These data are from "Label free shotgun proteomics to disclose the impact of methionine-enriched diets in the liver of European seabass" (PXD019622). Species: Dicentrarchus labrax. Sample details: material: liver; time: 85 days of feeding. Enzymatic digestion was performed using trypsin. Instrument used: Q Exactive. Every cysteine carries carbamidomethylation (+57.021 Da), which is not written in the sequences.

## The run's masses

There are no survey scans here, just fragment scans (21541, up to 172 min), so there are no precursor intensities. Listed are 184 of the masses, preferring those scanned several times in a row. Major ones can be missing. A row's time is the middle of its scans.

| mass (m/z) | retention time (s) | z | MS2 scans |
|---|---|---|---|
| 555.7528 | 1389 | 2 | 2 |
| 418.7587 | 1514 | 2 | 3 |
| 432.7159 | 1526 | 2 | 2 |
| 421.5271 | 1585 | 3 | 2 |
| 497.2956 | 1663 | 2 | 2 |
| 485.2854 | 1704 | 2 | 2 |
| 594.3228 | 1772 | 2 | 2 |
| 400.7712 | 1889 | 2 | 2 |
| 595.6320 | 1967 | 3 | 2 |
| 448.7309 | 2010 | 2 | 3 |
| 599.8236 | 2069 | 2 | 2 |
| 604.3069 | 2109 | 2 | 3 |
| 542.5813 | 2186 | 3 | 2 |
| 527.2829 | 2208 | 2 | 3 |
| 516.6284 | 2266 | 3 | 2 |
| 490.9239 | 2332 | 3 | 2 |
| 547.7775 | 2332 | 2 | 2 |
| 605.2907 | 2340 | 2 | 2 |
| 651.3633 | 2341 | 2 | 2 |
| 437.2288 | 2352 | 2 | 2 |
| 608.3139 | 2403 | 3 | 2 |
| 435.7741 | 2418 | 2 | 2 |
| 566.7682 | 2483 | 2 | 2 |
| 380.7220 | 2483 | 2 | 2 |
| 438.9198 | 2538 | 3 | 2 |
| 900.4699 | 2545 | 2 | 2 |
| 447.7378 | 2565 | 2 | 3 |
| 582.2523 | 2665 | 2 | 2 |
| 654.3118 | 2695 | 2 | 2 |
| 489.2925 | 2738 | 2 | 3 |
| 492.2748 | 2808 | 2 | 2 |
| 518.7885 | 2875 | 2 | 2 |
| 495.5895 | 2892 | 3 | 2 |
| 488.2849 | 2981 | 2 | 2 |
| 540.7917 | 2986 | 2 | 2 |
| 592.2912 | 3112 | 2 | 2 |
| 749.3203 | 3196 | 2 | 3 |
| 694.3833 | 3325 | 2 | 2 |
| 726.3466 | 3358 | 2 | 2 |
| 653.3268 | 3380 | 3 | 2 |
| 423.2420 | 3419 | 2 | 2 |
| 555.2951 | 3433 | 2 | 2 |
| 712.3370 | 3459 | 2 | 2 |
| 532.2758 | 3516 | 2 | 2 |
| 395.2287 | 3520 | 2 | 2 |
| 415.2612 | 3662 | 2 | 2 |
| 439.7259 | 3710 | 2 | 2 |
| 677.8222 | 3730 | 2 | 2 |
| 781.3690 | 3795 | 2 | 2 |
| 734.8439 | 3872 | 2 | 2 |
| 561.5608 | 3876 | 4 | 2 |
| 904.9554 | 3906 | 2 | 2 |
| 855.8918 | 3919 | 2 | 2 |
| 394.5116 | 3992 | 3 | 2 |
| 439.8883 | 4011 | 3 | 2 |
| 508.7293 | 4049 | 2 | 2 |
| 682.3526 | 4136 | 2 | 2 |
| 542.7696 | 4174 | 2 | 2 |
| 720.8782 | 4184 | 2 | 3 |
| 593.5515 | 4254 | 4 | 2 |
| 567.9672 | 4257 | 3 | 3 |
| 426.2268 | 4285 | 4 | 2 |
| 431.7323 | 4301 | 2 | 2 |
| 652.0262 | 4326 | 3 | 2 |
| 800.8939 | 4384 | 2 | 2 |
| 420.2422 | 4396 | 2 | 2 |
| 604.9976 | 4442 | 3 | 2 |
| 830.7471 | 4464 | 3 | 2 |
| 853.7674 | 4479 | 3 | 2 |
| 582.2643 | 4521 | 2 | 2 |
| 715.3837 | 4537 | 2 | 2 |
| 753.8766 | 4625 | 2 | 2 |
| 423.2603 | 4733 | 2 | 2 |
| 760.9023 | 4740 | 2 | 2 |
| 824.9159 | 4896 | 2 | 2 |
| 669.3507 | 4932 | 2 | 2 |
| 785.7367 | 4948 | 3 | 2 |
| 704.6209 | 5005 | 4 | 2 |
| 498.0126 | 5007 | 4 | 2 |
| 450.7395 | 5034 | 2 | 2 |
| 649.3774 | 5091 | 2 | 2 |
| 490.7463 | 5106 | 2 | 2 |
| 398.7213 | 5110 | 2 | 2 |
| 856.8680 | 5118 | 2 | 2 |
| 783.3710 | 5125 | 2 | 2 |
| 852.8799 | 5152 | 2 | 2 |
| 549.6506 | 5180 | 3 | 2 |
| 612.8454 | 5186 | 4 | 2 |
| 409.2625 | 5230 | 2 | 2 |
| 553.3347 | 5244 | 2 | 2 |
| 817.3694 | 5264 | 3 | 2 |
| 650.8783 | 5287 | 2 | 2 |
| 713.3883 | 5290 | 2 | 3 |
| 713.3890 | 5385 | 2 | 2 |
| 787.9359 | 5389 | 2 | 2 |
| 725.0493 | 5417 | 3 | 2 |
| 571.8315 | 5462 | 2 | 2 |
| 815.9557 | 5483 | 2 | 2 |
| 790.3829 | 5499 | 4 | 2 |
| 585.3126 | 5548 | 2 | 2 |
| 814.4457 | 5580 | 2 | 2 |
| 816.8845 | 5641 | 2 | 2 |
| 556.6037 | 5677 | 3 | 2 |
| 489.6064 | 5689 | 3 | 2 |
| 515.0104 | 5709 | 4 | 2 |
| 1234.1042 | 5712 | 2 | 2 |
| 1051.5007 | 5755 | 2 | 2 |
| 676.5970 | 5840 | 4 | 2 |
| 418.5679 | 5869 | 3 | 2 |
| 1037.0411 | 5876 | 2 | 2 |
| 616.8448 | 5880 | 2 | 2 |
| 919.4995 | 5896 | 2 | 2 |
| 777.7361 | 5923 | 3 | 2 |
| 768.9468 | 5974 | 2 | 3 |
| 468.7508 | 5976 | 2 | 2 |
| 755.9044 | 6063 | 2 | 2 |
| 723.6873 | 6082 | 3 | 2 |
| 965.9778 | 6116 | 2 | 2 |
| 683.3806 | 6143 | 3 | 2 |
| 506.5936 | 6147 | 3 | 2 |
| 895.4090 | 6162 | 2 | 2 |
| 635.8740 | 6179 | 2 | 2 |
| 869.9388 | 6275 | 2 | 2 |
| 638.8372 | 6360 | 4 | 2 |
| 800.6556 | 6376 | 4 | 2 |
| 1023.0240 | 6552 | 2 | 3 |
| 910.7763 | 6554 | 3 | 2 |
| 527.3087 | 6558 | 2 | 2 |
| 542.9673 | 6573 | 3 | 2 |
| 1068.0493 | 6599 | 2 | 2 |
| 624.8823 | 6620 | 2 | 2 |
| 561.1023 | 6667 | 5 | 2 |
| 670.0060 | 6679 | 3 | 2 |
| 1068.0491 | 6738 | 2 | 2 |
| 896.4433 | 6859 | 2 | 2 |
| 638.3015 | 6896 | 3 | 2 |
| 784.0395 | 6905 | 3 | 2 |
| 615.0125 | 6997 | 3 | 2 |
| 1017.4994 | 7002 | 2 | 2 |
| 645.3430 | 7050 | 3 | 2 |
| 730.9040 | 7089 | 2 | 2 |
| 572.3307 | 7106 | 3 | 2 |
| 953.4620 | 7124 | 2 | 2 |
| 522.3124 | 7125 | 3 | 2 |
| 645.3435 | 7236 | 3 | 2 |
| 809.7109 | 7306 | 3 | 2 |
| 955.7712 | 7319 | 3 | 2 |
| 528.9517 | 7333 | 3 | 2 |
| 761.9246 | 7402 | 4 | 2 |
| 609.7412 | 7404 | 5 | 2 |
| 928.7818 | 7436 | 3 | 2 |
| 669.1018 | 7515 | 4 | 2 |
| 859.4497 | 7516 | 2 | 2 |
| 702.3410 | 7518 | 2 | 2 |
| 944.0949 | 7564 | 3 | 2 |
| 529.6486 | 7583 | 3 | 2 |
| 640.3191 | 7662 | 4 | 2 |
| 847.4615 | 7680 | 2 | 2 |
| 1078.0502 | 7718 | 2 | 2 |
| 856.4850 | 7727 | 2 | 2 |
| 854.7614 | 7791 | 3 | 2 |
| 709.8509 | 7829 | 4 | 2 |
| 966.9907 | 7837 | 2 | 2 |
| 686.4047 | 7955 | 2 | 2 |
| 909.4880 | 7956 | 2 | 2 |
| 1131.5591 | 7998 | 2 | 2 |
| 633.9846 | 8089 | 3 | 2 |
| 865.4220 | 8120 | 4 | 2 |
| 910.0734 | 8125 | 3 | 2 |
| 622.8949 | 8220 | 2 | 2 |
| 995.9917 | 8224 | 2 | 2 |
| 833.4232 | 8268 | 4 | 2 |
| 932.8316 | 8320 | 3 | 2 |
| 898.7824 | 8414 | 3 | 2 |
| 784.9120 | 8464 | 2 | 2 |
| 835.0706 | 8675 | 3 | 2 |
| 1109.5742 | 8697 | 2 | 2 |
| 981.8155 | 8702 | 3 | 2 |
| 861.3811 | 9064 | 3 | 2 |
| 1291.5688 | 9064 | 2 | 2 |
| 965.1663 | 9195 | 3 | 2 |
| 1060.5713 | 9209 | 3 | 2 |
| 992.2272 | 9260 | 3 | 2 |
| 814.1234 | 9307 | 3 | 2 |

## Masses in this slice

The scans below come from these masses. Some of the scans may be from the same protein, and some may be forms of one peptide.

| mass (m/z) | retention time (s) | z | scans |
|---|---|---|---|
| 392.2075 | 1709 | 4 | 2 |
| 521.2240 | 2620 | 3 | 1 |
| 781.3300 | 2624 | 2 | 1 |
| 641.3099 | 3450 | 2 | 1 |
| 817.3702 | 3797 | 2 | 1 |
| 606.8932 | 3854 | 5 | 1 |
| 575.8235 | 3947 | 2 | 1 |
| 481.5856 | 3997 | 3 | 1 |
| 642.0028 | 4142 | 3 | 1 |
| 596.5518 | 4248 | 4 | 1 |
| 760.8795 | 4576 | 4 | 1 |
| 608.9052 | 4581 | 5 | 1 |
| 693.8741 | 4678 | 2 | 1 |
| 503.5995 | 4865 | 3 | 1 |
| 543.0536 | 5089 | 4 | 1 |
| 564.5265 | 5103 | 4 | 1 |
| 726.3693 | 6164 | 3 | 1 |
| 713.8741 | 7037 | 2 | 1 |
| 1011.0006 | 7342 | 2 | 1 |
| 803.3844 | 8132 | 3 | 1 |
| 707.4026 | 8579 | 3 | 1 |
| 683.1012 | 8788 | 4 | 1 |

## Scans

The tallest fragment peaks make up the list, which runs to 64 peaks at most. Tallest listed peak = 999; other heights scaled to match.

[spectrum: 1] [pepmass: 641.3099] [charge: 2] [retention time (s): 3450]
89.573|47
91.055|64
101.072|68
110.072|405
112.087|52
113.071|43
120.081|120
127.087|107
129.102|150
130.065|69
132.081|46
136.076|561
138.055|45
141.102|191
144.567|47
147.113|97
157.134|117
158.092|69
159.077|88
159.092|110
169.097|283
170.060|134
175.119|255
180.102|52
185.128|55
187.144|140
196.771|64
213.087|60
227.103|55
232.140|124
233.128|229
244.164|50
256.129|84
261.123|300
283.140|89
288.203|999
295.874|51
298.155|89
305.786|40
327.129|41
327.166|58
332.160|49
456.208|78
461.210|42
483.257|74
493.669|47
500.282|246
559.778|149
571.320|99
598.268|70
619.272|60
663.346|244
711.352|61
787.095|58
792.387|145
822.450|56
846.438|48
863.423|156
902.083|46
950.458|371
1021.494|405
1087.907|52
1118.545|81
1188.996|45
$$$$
Peak annotations: 175.119 (y1), 288.203 (y2), 500.282 (y4), 663.346 (y5), 792.387 (y6), 863.423 (y7), 950.458 (y8), 1021.494 (y9), 1118.545 (y10), 559.778 (y10²⁺), 261.123 (b2), 332.160 (b3), 619.272 (b6), 158.092 (y1-NH3), 483.257 (y4-NH3), 233.128 (a2), 141.102 (int(PA-CO)), 159.077 (int(AS)), 169.097 (int(PA)), 213.087 (int(PD)), 256.129 (int(PAS)), 327.166 (int(PASA)), 456.208 (int(PASAE)), 112.087 (Imm-R-NH3), 136.076 (Imm-Y)
Peptide matches:
- YPASAEYPDLR (99%)

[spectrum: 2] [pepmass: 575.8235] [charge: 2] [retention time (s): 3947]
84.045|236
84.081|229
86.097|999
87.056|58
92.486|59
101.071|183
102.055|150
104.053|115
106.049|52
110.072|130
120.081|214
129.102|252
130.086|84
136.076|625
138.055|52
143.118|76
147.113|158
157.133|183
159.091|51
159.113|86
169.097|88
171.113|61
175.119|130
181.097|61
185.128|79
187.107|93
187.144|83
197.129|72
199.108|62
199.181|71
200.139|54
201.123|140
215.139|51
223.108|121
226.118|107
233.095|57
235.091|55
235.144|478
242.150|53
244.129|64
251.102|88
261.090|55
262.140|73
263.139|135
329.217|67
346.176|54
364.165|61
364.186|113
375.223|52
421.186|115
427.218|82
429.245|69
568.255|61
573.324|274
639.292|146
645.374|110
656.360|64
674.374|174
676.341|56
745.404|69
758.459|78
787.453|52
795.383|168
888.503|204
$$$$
Peak annotations: 147.113 (y1), 262.140 (y2), 375.223 (y3), 573.324 (y5), 674.374 (y6), 787.453 (y7), 888.503 (y8), 263.139 (b2), 364.186 (b3), 129.102 (y1-H2O), 130.086 (y1-NH3), 244.129 (y2-H2O), 656.360 (y6-H2O), 346.176 (b3-H2O), 235.144 (a2), 171.113 (int(TP-CO)), 181.097 (int(TP-H2O)), 187.144 (int(TL-CO)), 197.129 (int(TL-H2O)), 199.108 (int(TP)), 215.139 (int(TL)), 427.218 (int(PTLD)), 84.081 (Imm-K-NH3), 86.097 (Imm-L/I), 136.076 (Imm-Y)
Peptide matches:
- VYTLTPTLDK (99%)

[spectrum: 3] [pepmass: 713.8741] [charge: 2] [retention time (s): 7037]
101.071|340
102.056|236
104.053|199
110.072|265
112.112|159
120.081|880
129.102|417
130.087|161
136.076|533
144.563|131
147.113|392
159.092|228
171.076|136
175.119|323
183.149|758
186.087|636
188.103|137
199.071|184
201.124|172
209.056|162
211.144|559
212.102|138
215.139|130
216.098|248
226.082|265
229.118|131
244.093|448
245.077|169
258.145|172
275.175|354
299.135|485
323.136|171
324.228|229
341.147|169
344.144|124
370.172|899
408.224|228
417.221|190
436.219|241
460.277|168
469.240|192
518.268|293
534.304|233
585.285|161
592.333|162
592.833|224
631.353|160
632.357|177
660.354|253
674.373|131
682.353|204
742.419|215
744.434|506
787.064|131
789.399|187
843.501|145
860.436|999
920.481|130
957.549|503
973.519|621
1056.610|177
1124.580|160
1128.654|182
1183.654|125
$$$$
Peak annotations: 147.113 (y1), 460.277 (y4), 660.354 (y6), 789.399 (y7), 860.436 (y8), 973.519 (y9), 1183.654 (y11), 592.333 (y11²⁺), 244.093 (b2), 341.147 (b3), 129.102 (y1-H2O), 130.087 (y1-NH3), 258.145 (y2-H2O), 226.082 (b2-H2O), 323.136 (b3-H2O), 436.219 (b4-H2O), 102.056 (a1), 216.098 (a2), 324.228 (int(PLL)), 592.833 (y11²⁺ M+1)
Peptide matches:
- ENPLLAEAEALEK (99%)

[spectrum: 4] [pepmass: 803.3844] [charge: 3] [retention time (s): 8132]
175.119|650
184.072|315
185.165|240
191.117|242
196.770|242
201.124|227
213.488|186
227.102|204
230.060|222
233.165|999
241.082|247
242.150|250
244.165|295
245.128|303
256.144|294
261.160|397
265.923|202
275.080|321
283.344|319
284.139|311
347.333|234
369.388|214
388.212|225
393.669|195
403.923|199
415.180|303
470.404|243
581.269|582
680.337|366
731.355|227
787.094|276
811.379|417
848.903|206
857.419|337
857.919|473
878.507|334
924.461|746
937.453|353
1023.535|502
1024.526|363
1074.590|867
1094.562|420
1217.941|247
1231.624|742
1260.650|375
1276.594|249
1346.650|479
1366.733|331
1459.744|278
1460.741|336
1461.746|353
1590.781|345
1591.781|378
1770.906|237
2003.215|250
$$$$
Peak annotations: 175.119 (y1), 581.269 (y5), 680.337 (y6), 811.379 (y7), 924.461 (y8), 1023.535 (y9), 1094.562 (y10), 1231.624 (y11), 1346.650 (y12), 1459.744 (y13), 1590.781 (y14), 937.453 (y16²⁺), 261.160 (b2), 233.165 (a2), 415.180 (int(PWM)), 1460.741 (y13 M+1), 1461.746 (y13 M+2), 1591.781 (y14 M+1)
Peptide matches:
- IFCNPWMIDHAVLMVGYGER (99%)

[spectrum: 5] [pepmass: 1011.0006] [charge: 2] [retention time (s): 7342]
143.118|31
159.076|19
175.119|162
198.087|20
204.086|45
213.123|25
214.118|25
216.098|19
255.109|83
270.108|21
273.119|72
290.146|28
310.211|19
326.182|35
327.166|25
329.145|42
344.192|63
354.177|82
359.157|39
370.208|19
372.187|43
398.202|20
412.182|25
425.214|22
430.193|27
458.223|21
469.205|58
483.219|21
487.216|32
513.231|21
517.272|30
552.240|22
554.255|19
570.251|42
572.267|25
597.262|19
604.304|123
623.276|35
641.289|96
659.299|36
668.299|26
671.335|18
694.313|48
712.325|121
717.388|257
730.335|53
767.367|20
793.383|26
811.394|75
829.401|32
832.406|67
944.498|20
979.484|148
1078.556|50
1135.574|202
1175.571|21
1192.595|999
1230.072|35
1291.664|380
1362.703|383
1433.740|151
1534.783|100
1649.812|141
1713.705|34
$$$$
Peak annotations: 175.119 (y1), 290.146 (y2), 517.272 (y4), 604.304 (y5), 717.388 (y6), 979.484 (y8), 1078.556 (y9), 1135.574 (y10), 1192.595 (y11), 1291.664 (y12), 1362.703 (y13), 1433.740 (y14), 1534.783 (y15), 1649.812 (y16), 159.076 (b2), 216.098 (b3), 273.119 (b4), 372.187 (b5), 487.216 (b6), 659.299 (b8), 730.335 (b9), 829.401 (b10), 1175.571 (y11-NH3), 198.087 (b3-H2O), 255.109 (b4-H2O), 354.177 (b5-H2O), 469.205 (b6-H2O), 570.251 (b7-H2O), 641.289 (b8-H2O), 712.325 (b9-H2O), 811.394 (b10-H2O), 344.192 (a5), 214.118 (int(GGV)), 329.145 (int(GGVD)), 359.157 (int(DTAA)), 430.193 (int(DISN))
Peptide matches:
- GTGGVDTAAVGGVFDISNLDR (99%)

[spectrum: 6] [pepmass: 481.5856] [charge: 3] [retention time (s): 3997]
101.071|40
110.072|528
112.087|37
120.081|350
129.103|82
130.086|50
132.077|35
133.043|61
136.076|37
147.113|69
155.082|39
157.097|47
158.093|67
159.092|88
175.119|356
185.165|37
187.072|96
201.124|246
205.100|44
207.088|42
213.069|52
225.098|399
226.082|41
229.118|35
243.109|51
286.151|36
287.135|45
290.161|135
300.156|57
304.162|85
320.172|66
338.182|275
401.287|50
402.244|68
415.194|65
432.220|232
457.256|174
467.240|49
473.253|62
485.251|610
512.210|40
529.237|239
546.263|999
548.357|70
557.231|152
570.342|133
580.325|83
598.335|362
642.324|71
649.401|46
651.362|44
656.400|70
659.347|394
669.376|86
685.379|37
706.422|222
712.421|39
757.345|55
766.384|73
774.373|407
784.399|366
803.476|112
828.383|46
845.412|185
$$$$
Peak annotations: 175.119 (y1), 304.162 (y2), 432.220 (y3), 546.263 (y4), 659.347 (y5), 774.373 (y6), 845.412 (y7), 225.098 (b2), 338.182 (b3), 485.251 (b4), 598.335 (b5), 669.376 (b6), 784.399 (b7), 158.093 (y1-NH3), 286.151 (y2-H2O), 287.135 (y2-NH3), 415.194 (y3-NH3), 529.237 (y4-NH3), 642.324 (y5-NH3), 757.345 (y6-NH3), 828.383 (y7-NH3), 207.088 (b2-H2O), 320.172 (b3-H2O), 467.240 (b4-H2O), 580.325 (b5-H2O), 651.362 (b6-H2O), 766.384 (b7-H2O), 457.256 (a4), 570.342 (a5), 187.072 (int(AD)), 201.124 (int(SL)), 229.118 (int(DI)), 243.109 (int(NQ)), 300.156 (int(LAD)), 101.071 (Imm-Q), 110.072 (Imm-H), 112.087 (Imm-R-NH3), 120.081 (Imm-F)
Peptide matches:
- HSLFLADINQER (99%)

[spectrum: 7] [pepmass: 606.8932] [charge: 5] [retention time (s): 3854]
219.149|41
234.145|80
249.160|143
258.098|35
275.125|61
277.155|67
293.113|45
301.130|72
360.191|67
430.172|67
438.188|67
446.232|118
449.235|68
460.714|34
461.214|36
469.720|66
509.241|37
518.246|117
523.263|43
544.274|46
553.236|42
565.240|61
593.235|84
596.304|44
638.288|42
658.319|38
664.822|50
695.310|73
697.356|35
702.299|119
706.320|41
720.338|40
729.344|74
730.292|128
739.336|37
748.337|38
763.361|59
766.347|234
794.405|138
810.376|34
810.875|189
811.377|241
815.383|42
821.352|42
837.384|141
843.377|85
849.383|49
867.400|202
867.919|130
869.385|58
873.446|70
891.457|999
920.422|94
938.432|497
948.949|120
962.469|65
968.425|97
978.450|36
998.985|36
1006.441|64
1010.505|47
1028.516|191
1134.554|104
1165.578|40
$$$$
Peak annotations: 234.145 (y2), 449.235 (y4), 596.304 (y5), 697.356 (y6), 794.405 (y7), 891.457 (y8), 446.232 (y8²⁺), 1028.516 (y9), 1165.578 (y10), 664.822 (y11²⁺), 729.344 (y12²⁺), 810.875 (y13²⁺), 948.949 (y15²⁺), 523.263 (b5), 739.336 (b7), 810.376 (b8), 867.400 (b9), 938.432 (b10), 469.720 (b10²⁺), 518.246 (b11²⁺), 1134.554 (b12), 873.446 (y8-H2O), 1010.505 (y9-H2O), 720.338 (y12-H2O²⁺), 849.383 (b9-H2O), 920.422 (b10-H2O), 460.714 (b10-H2O²⁺), 509.241 (b11-H2O²⁺), 249.160 (int(YL-CO)), 275.125 (int(HH)), 277.155 (int(YL)), 293.113 (int(YE)), 301.130 (int(YH)), 360.191 (int(PVY)), 430.172 (int(EYH)), 438.188 (int(YHH)), 593.235 (int(YEYH)), 658.319 (int(PPTFSQ)), 461.214 (b10-H2O²⁺ M+1), 811.377 (y13²⁺ M+1)
Peptide matches:
- TANVHTDAGAPVYLYEYHHPPTFSQSK (99%)

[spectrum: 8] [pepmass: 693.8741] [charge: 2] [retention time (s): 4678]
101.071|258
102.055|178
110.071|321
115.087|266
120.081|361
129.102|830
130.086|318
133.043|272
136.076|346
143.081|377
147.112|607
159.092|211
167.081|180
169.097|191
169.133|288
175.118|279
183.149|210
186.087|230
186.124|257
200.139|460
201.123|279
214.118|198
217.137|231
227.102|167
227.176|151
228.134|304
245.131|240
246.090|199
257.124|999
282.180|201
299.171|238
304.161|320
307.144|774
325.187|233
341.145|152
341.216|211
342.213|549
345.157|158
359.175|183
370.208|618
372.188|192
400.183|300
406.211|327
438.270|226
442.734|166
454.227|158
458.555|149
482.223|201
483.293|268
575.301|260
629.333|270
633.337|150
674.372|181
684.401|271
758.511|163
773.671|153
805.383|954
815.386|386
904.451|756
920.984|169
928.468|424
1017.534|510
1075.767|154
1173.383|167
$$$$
Peak annotations: 147.112 (y1), 307.144 (y2), 406.211 (y3), 633.337 (y5), 805.383 (y7), 904.451 (y8), 1017.534 (y9), 143.081 (b2), 257.124 (b3), 370.208 (b4), 483.293 (b5), 129.102 (y1-H2O), 130.086 (y1-NH3), 115.087 (a2), 342.213 (a4), 299.171 (int(ANI)), 341.216 (int(NIL)), 400.183 (int(GDNL)), 133.043 (Imm-C(cam))
Peptide matches:
- AANILVGDNLVCK (99%)

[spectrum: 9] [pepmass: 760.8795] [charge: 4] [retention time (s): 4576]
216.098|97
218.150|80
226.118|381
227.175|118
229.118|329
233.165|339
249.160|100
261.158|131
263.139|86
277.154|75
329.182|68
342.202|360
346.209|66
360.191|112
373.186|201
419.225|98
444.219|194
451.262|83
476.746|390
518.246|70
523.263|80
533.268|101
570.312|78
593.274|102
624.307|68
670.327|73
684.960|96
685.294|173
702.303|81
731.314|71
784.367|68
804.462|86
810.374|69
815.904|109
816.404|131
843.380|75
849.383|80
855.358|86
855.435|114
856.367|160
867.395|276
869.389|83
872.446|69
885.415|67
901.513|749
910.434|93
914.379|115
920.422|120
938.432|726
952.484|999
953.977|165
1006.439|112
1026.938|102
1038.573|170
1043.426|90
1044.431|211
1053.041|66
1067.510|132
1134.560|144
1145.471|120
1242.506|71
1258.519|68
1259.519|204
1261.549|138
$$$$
Peak annotations: 218.150 (y2), 346.209 (y3), 804.462 (y7), 901.513 (y8), 451.262 (y8²⁺), 1038.573 (y9), 815.904 (y13²⁺), 872.446 (y14²⁺), 953.977 (y15²⁺), 523.263 (b5), 624.307 (b6), 810.374 (b8), 867.395 (b9), 938.432 (b10), 518.246 (b11²⁺), 1134.560 (b12), 329.182 (y3-NH3), 849.383 (b9-H2O), 920.422 (b10-H2O), 910.434 (a10), 226.118 (int(GAP)), 360.191 (int(PVY)), 816.404 (y13²⁺ M+1)
Peptide matches:
- TANVHTDAGAPVYLYEYHHPPTFIQAK (99%)
Looks chimeric with: IIPQFMCQGGDFTNHNGTGGK [z=3] - 227.175 (b2), 261.158 (y3), 419.225 (y5), 533.268 (y6), 670.327 (y7), 784.367 (y8), 885.415 (y9), 1261.549 (y13)

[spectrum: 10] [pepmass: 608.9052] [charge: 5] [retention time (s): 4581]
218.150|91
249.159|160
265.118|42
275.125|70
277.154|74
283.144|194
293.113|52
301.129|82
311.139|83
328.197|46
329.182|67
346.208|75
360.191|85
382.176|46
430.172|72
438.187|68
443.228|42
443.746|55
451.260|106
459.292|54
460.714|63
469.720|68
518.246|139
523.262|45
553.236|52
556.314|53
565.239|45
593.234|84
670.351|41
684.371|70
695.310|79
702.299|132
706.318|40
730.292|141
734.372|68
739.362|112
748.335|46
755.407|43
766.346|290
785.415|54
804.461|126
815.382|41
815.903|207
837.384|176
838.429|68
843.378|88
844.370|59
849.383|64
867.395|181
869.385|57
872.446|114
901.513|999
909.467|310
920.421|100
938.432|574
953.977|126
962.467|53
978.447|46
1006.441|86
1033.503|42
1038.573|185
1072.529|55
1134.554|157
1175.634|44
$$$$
The same neutral mass as scan 9, in a different charge state and at about the same time. Shared peaks include that scan's y3, y7, y8, y8²⁺, y9, y13²⁺, y14²⁺ and y15²⁺.
Peak annotations: 218.150 (y2), 346.208 (y3), 459.292 (y4), 804.461 (y7), 901.513 (y8), 451.260 (y8²⁺), 1038.573 (y9), 1175.634 (y10), 734.372 (y12²⁺), 815.903 (y13²⁺), 872.446 (y14²⁺), 953.977 (y15²⁺), 523.262 (b5), 867.395 (b9), 938.432 (b10), 469.720 (b10²⁺), 518.246 (b11²⁺), 1134.554 (b12), 328.197 (y3-H2O), 329.182 (y3-NH3), 849.383 (b9-H2O), 920.421 (b10-H2O), 460.714 (b10-H2O²⁺), 249.159 (int(YL-CO)), 265.118 (int(YE-CO)), 275.125 (int(HH)), 277.154 (int(YL)), 293.113 (int(YE)), 301.129 (int(YH)), 360.191 (int(PVY)), 430.172 (int(EYH)), 438.187 (int(YHH)), 443.228 (int(PPTF)), 556.314 (int(PPTFI)), 593.234 (int(YEYH)), 684.371 (int(PPTFIQ))
Peptide matches:
- TANVHTDAGAPVYLYEYHHPPTFIQAK (99%)

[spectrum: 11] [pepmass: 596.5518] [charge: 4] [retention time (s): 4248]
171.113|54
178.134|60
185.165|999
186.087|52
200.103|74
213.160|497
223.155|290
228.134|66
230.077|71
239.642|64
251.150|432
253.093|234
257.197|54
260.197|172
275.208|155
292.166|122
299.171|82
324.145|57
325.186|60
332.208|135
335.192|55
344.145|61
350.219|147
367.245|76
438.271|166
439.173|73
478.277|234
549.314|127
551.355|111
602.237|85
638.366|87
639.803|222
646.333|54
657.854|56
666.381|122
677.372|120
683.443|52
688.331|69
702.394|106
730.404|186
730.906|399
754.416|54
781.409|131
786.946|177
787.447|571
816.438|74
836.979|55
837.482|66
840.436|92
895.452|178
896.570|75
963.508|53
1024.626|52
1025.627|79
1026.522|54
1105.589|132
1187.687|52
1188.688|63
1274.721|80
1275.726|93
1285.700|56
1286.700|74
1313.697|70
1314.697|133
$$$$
Peak annotations: 275.208 (y2), 438.271 (y3), 551.355 (y4), 666.381 (y5), 781.409 (y6), 895.452 (y7), 1105.589 (y9), 251.150 (b2), 350.219 (b3), 478.277 (b4), 239.642 (b4²⁺), 549.314 (b5), 677.372 (b6), 840.436 (b7), 1026.522 (b8), 639.803 (b10²⁺), 688.331 (b11²⁺), 257.197 (y2-H2O), 332.208 (b3-H2O), 223.155 (a2), 299.171 (int(VQA)), 325.186 (int(PLN)), 344.145 (int(DDL)), 439.173 (int(WHD)), 602.237 (int(YWHD))
Peptide matches:
- HLVQAQYWHDPLNDDLYKK (99%)
Looks chimeric with: IVIGQSYQGRPLNVLK [z=3] - 213.160 (b2), 260.197 (y2), 683.443 (y6), 896.570 (y8), 1024.626 (y9), 1187.687 (y10), 1274.721 (y11)

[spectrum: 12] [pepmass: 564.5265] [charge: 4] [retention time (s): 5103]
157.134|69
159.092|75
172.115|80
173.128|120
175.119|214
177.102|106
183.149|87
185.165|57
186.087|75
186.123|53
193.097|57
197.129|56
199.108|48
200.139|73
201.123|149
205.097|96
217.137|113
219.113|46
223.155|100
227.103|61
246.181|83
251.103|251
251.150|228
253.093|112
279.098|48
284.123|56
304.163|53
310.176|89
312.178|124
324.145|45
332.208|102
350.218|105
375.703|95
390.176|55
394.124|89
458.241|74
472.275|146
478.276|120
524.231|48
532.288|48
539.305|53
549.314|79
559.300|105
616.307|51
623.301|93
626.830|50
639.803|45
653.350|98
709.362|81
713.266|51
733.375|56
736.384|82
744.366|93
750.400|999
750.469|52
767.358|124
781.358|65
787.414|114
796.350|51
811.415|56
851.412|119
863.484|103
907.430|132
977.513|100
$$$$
Relative to scan 11, the neutral mass is about 128.10 Da lighter. Recurring here: scan 11's b2, b3, b4, b5 and b10²⁺. Moved by the same mass: scan 11's y3 to 310.176 (y2 here), y7 to 767.358 (y6 here).
Peak annotations: 310.176 (y2), 767.358 (y6), 251.150 (b2), 350.218 (b3), 478.276 (b4), 549.314 (b5), 639.803 (b10²⁺), 781.358 (y12-NH3²⁺), 332.208 (b3-H2O), 532.288 (b5-NH3), 223.155 (a2), 159.092 (Imm-W)
Peptide matches:
- HLVQAQYWHDPLNDDLYK (90%)

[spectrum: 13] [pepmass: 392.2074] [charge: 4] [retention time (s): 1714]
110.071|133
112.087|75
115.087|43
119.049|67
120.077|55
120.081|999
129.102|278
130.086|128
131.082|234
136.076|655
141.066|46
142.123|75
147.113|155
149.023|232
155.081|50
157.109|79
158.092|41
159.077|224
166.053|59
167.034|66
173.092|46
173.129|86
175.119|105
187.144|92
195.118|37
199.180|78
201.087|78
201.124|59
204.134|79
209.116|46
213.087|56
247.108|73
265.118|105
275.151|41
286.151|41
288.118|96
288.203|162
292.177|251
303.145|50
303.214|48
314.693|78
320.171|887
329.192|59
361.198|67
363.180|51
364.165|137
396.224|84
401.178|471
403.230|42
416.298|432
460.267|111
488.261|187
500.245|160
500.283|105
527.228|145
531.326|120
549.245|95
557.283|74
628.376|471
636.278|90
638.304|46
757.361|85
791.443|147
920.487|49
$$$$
Peak annotations: 147.113 (y1), 303.214 (y2), 416.298 (y3), 531.326 (y4), 628.376 (y5), 314.693 (y5²⁺), 791.443 (y6), 396.224 (y6²⁺), 920.487 (y7), 320.171 (b2), 209.116 (b3²⁺), 488.261 (b4), 129.102 (y1-H2O), 130.086 (y1-NH3), 303.145 (b2-NH3), 557.283 (b5-H2O), 757.361 (b7-H2O), 292.177 (a2), 460.267 (a4), 131.082 (int(AS-CO)), 141.066 (int(AS-H2O)), 159.077 (int(AS)), 173.092 (int(AE-CO)), 201.087 (int(AE)), 213.087 (int(PD)), 288.118 (int(SAE)), 112.087 (Imm-R-NH3), 136.076 (Imm-Y)
Peptide matches:
- RYPASAEYPDLRK (99%)

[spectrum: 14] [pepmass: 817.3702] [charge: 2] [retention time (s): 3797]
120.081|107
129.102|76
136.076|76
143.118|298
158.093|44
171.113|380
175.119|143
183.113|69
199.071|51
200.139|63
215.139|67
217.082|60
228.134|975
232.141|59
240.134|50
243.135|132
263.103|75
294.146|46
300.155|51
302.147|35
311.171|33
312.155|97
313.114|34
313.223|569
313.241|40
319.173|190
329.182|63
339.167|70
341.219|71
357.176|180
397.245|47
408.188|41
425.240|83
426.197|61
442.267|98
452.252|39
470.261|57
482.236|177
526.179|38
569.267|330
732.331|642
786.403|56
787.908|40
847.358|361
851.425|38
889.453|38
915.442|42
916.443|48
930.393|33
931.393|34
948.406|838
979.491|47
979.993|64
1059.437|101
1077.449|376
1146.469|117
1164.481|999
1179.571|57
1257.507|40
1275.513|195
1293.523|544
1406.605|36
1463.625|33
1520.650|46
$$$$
Peak annotations: 175.119 (y1), 232.141 (y2), 319.173 (y3), 482.236 (y4), 569.267 (y5), 732.331 (y6), 847.358 (y7), 948.406 (y8), 1077.449 (y9), 1164.481 (y10), 1293.523 (y11), 1406.605 (y12), 1463.625 (y13), 1520.650 (y14), 171.113 (b2), 228.134 (b3), 341.219 (b4), 470.261 (b5), 158.093 (y1-NH3), 302.147 (y3-NH3), 930.393 (y8-H2O), 1059.437 (y9-H2O), 1146.469 (y10-H2O), 1275.513 (y11-H2O), 452.252 (b5-H2O), 143.118 (a2), 200.139 (a3), 313.223 (a4), 442.267 (a5), 199.071 (int(ES-H2O)), 215.139 (int(LE-CO)), 217.082 (int(ES)), 243.135 (int(LE)), 300.155 (int(GLE)), 357.176 (int(GGLE)), 136.076 (Imm-Y), 931.393 (y8-H2O M+1)
Peptide matches:
- LGGLESETDYSYSGR (99%)

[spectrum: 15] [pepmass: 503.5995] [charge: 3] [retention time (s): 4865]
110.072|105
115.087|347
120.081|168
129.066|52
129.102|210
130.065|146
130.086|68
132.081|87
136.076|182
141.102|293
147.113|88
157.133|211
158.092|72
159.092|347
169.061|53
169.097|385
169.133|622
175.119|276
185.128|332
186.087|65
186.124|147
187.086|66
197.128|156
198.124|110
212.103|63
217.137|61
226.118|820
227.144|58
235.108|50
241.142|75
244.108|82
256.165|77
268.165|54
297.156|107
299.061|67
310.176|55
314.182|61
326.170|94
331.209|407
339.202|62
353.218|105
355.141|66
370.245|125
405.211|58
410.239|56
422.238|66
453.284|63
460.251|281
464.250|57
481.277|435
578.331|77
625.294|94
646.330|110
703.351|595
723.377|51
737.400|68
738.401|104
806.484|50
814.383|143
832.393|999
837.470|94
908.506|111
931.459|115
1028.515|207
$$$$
Peak annotations: 175.119 (y1), 331.209 (y3), 460.251 (y4), 646.330 (y5), 703.351 (y6), 832.393 (y7), 931.459 (y8), 1028.515 (y9), 185.128 (b2), 256.165 (b3), 353.218 (b4), 481.277 (b5), 578.331 (b6), 158.092 (y1-NH3), 314.182 (y3-NH3), 814.383 (y7-H2O), 464.250 (b5-NH3), 157.133 (a2), 453.284 (a5), 141.102 (int(AP-CO)), 169.097 (int(AP)), 169.133 (int(PV-CO)), 197.128 (int(PV)), 198.124 (int(PQ-CO)), 226.118 (int(PQ)), 244.108 (int(GW)), 297.156 (int(APQ)), 326.170 (int(PVE)), 422.238 (int(PQPV)), 159.092 (Imm-W)
Peptide matches:
- LAAPQPVEGWEGVR (99%)

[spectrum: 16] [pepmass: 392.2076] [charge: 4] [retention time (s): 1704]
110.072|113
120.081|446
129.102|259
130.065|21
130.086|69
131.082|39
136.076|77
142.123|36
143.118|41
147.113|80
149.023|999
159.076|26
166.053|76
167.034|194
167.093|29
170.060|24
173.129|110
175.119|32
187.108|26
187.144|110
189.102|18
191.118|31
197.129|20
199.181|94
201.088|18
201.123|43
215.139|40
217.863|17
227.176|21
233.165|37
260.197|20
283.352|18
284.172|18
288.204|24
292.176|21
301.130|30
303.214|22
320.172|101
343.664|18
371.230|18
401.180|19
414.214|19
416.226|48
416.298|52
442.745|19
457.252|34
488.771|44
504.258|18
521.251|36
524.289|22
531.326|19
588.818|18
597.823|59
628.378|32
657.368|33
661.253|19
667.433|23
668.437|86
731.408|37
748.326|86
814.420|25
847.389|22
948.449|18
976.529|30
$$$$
The same precursor as scan 13 and at about the same time. Recurring here: that scan's b2, y1, y2, y3, y4 and y5.
Peak annotations: 147.113 (y1), 303.214 (y2), 416.298 (y3), 531.326 (y4), 628.378 (y5), 320.172 (b2), 129.102 (y1-H2O), 130.086 (y1-NH3), 292.176 (a2), 136.076 (Imm-Y)
Peptide matches:
- RYPASAEYPDLRK (90%)

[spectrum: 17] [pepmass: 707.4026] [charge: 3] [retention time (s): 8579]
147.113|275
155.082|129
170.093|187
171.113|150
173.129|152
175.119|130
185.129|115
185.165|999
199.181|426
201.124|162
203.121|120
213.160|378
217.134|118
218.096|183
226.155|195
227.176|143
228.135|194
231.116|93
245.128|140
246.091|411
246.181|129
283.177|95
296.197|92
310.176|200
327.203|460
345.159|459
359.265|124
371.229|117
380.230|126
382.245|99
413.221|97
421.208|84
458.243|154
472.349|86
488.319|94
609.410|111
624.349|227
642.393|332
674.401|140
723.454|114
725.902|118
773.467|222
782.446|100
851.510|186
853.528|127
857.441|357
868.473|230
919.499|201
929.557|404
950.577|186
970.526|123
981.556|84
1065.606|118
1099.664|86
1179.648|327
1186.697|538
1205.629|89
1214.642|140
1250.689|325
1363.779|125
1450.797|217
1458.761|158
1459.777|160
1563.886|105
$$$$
Peak annotations: 147.113 (y1), 246.181 (y2), 359.265 (y3), 472.349 (y4), 609.410 (y5), 723.454 (y6), 851.510 (y7), 950.577 (y8), 1065.606 (y9), 1179.648 (y10), 1250.689 (y11), 1363.779 (y12), 1450.797 (y13), 725.902 (y13²⁺), 1563.886 (y14), 782.446 (y14²⁺), 213.160 (b2), 327.203 (b3), 458.243 (b4), 310.176 (b3-NH3), 185.165 (a2), 345.159 (int(NMV))
Peptide matches:
- VINMVLSLANDVQNHLLVK (99%)

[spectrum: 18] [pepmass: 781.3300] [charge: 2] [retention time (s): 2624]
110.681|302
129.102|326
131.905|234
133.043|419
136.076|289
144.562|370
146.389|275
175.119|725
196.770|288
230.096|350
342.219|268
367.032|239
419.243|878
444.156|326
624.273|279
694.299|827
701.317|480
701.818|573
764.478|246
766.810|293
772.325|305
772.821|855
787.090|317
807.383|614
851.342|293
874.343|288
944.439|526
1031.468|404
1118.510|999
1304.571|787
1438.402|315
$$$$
Peak annotations: 175.119 (y1), 419.243 (y3), 694.299 (y5), 807.383 (y6), 944.439 (y7), 1031.468 (y8), 1118.510 (y9), 624.273 (y10²⁺), 1304.571 (y11), 701.317 (y12²⁺), 444.156 (b4), 133.043 (a1), 230.096 (a2), 772.325 (precursor-H2O²⁺), 772.821 (precursor-NH3²⁺), 701.818 (y12²⁺ M+1)
Peptide matches:
- CPGESSHICDMIR (99%)

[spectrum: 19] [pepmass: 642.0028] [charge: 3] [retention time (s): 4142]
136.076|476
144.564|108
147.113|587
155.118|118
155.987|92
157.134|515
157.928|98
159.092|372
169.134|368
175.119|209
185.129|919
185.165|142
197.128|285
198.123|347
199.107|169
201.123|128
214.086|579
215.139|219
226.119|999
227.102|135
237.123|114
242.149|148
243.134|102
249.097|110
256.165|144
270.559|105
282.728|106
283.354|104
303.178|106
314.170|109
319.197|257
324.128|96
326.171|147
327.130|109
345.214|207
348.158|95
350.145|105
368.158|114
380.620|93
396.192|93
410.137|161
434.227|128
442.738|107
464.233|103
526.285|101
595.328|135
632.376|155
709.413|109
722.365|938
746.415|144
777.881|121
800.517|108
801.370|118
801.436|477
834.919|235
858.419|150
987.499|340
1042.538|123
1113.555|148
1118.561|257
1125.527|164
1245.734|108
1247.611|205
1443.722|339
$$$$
Relative to scan 15, the neutral mass is about 415.21 Da heavier. The peaks in common include that scan's b2 and b3. Moved by the same mass: scan 15's y3 to 746.415 (y7 here), y6 to 1118.561 (y10 here), y7 to 1247.611 (y11 here), y9 to 1443.722 (y13 here).
Peak annotations: 147.113 (y1), 319.197 (y3), 434.227 (y4), 746.415 (y7), 1118.561 (y10), 1247.611 (y11), 1443.722 (y13), 722.365 (y13²⁺), 834.919 (y15²⁺), 185.129 (b2), 256.165 (b3), 777.881 (y14-NH3²⁺), 157.134 (a2), 326.171 (int(PVE)), 159.092 (Imm-W)
Peptide matches:
- LAAPQPVEGWEGVRDATK (99%)

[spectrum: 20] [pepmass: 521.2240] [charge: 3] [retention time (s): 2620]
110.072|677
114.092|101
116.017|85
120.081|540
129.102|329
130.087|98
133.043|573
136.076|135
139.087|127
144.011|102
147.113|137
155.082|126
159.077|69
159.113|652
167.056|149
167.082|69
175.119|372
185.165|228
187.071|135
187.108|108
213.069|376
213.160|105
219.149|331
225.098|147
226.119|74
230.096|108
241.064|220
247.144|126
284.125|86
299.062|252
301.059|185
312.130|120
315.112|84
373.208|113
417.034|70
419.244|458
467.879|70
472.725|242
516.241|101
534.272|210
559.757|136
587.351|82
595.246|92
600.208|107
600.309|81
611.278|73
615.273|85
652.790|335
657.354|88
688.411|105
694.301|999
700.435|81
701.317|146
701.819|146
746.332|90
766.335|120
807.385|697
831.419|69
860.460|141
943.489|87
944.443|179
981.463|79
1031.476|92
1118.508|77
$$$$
Same neutral mass as scan 18, in a different charge state and at about the same time. Recurring here: that scan's y1, y3, y5, y6, y7, y8, y9 and y12²⁺.
Peak annotations: 175.119 (y1), 419.244 (y3), 534.272 (y4), 694.301 (y5), 807.385 (y6), 944.443 (y7), 472.725 (y7²⁺), 1031.476 (y8), 516.241 (y8²⁺), 1118.508 (y9), 559.757 (y9²⁺), 652.790 (y11²⁺), 701.317 (y12²⁺), 467.879 (y12³⁺), 315.112 (b3), 615.273 (y10-H2O²⁺), 600.208 (b6-H2O), 133.043 (a1), 230.096 (a2), 155.082 (int(PG)), 159.077 (int(GE-CO)), 187.071 (int(GE)), 225.098 (int(SH)), 284.125 (int(PGE)), 312.130 (int(SSH)), 595.246 (int(PGESSH)), 110.072 (Imm-H), 701.819 (y12²⁺ M+1)
Peptide matches:
- CPGESSHICDMIR (99%)

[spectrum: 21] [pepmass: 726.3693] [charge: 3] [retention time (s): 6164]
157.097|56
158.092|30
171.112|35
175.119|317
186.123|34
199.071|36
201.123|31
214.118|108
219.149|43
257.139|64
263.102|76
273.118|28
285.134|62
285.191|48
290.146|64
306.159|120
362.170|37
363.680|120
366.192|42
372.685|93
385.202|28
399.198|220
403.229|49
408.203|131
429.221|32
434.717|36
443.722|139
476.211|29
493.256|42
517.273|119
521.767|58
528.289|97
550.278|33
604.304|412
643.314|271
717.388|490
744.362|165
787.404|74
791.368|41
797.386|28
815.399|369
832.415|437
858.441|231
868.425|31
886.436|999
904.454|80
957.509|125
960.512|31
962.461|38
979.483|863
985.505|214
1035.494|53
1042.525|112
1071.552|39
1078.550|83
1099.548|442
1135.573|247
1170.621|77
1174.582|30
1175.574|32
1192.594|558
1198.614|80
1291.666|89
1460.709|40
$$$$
Against scan 5, the neutral mass is about 156.10 Da heavier. The peaks in common include scan 5's y4, y5, y6, y8, y9, y10, y11 and y12. Moved by the same mass: that scan's b4 to 429.221 (b5 here), b5 to 528.289 (b6 here), b6 to 643.314 (b7 here), b8 to 815.399 (b9 here), b9 to 886.436 (b10 here).
Peak annotations: 175.119 (y1), 290.146 (y2), 403.229 (y3), 517.273 (y4), 604.304 (y5), 717.388 (y6), 832.415 (y7), 979.483 (y8), 1078.550 (y9), 1135.573 (y10), 1192.594 (y11), 1291.666 (y12), 158.092 (b3²⁺), 429.221 (b5), 528.289 (b6), 643.314 (b7), 744.362 (b8), 372.685 (b8²⁺), 815.399 (b9), 408.203 (b9²⁺), 886.436 (b10), 443.722 (b10²⁺), 985.505 (b11), 493.256 (b11²⁺), 1042.525 (b12), 521.767 (b12²⁺), 1099.548 (b13), 550.278 (b13²⁺), 1198.614 (b14), 1460.709 (b16), 787.404 (b17²⁺), 273.118 (y2-NH3), 962.461 (y8-NH3), 1174.582 (y11-H2O), 1175.574 (y11-NH3), 363.680 (b8-H2O²⁺), 797.386 (b9-H2O), 399.198 (b9-H2O²⁺), 868.425 (b10-H2O), 434.717 (b10-H2O²⁺), 858.441 (a10), 957.509 (a11), 1071.552 (a13), 1170.621 (a14), 157.097 (int(GV)), 171.112 (int(AV)), 201.123 (int(IS)), 214.118 (int(GGV)), 263.102 (int(FD)), 362.170 (int(VFD))
Peptide matches:
- RGTGGVDTAAVGGVFDISNLDR (99%)

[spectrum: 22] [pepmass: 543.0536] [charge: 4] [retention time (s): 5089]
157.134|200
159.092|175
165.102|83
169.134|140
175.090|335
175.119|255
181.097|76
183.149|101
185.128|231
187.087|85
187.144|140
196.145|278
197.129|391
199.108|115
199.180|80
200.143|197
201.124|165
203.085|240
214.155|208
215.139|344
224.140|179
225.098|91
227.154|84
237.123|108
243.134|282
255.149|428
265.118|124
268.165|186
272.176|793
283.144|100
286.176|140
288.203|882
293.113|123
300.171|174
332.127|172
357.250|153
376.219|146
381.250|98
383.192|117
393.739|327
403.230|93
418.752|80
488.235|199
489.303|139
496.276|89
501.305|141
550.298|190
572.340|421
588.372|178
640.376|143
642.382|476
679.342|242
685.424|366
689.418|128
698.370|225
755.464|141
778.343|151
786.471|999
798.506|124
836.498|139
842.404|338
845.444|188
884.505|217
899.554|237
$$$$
Peak annotations: -
Peptide matches: no confident match
Some peaks fit a peptide that may have been co-isolated: ALTLIAGSPLK [z=2] - 185.128 (b2), 286.176 (b3), 357.250 (y3), 501.305 (y5), 572.340 (y6), 685.424 (y7), 798.506 (y8), 899.554 (y9)

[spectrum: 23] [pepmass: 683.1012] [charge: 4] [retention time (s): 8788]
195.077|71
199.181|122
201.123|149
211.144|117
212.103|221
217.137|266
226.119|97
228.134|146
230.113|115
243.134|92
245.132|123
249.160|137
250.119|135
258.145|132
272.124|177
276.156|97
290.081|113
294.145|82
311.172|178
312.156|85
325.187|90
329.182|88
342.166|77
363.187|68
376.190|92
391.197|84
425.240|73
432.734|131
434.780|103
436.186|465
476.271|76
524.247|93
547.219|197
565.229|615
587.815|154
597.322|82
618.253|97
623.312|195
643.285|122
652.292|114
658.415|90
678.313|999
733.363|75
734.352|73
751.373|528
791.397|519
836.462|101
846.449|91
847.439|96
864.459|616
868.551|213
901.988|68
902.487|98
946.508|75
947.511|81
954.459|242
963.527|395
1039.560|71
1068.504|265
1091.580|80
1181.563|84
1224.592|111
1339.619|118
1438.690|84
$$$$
Peak annotations: 276.156 (y2), 436.186 (y3), 565.229 (y4), 678.313 (y5), 791.397 (y6), 954.459 (y7), 1068.504 (y8), 1224.592 (y10), 1339.619 (y11), 1438.690 (y12), 524.247 (b5), 623.312 (b6), 751.373 (b7), 376.190 (b7²⁺), 864.459 (b8), 432.734 (b8²⁺), 963.527 (b9), 1091.580 (b10), 258.145 (y2-H2O), 547.219 (y4-H2O), 733.363 (b7-H2O), 734.352 (b7-NH3), 846.449 (b8-H2O), 587.815 (b11-H2O²⁺), 836.462 (a8), 201.123 (int(TV)), 212.103 (int(QT-H2O)), 228.134 (int(VQ)), 230.113 (int(QT)), 243.134 (int(IE)), 272.124 (int(VDG)), 290.081 (int(EC)), 311.172 (int(VQT-H2O)), 329.182 (int(VQT)), 391.197 (int(NYL))
Peptide matches:
- LGHSEVQLVQTVVDGVNYLIECEK (99%)

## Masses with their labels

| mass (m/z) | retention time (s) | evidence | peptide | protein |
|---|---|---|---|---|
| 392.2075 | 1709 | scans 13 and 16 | RYPASAEYPDLRK | ckmt1 |
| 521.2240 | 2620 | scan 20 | CPGESSHICDMIR | ppt1 |
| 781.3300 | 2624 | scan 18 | CPGESSHICDMIR | ppt1 |
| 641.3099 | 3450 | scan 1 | YPASAEYPDLR | ckmt1 |
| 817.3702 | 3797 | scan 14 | LGGLESETDYSYSGR | ctsf |
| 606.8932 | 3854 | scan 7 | TANVHTDAGAPVYLYEYHHPPTFSQSK | ces2b |
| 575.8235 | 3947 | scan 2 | VYTLTPTLDK | arrb2a |
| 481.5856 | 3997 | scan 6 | HSLFLADINQER | ppt1 |
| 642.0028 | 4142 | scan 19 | LAAPQPVEGWEGVRDATK | ces2b |
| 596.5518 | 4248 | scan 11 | HLVQAQYWHDPLNDDLYKK | ppt1 |
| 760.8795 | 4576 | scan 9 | TANVHTDAGAPVYLYEYHHPPTFIQAK | ces2b |
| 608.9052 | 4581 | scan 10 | TANVHTDAGAPVYLYEYHHPPTFIQAK | ces2b |
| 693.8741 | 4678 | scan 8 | AANILVGDNLVCK | yrk |
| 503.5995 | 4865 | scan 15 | LAAPQPVEGWEGVR | ces2b |
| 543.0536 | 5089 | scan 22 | not assigned | - |
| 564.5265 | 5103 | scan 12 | HLVQAQYWHDPLNDDLYK | ppt1 |
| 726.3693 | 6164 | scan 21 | RGTGGVDTAAVGGVFDISNLDR | ckmt1 |
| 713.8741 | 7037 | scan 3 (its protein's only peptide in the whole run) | ENPLLAEAEALEK | ankmy2a (rests on one peptide) |
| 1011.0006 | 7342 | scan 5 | GTGGVDTAAVGGVFDISNLDR | ckmt1 |
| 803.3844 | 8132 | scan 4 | IFCNPWMIDHAVLMVGYGER | ctsf |
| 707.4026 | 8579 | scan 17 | VINMVLSLANDVQNHLLVK | UDP-glucuronosyltransferase (A0A8P4KL29) |
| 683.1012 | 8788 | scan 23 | LGHSEVQLVQTVVDGVNYLIECEK | ckmt1 |

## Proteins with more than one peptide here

- Scans 1, 5, 13, 16, 21 and 23: 5 peptides of Creatine kinase U-type, mitochondrial (ckmt1, A0A8C4DUQ3). These scans cover residues 79-91 and 386-431 of its 449 residues.
- Scans 4 and 14: 2 peptides of Cathepsin F (ctsf, A0A8C4E1G5). These scans cover residues 335-349 and 409-428 of its 471 residues.
- Scans 6, 11, 12, 18 and 20: 4 peptides of Palmitoyl-protein thioesterase 1 (ppt1, A0A8P4GG57). These scans cover residues 163-175 and 190-220 of its 317 residues.
- Scans 7, 9, 10, 15 and 19: 4 peptides of Carboxylesterase 2b (ces2b, A0A8P4GEB0). These scans cover residues 69-86, 419-445 and 949-975 of its 1088 residues.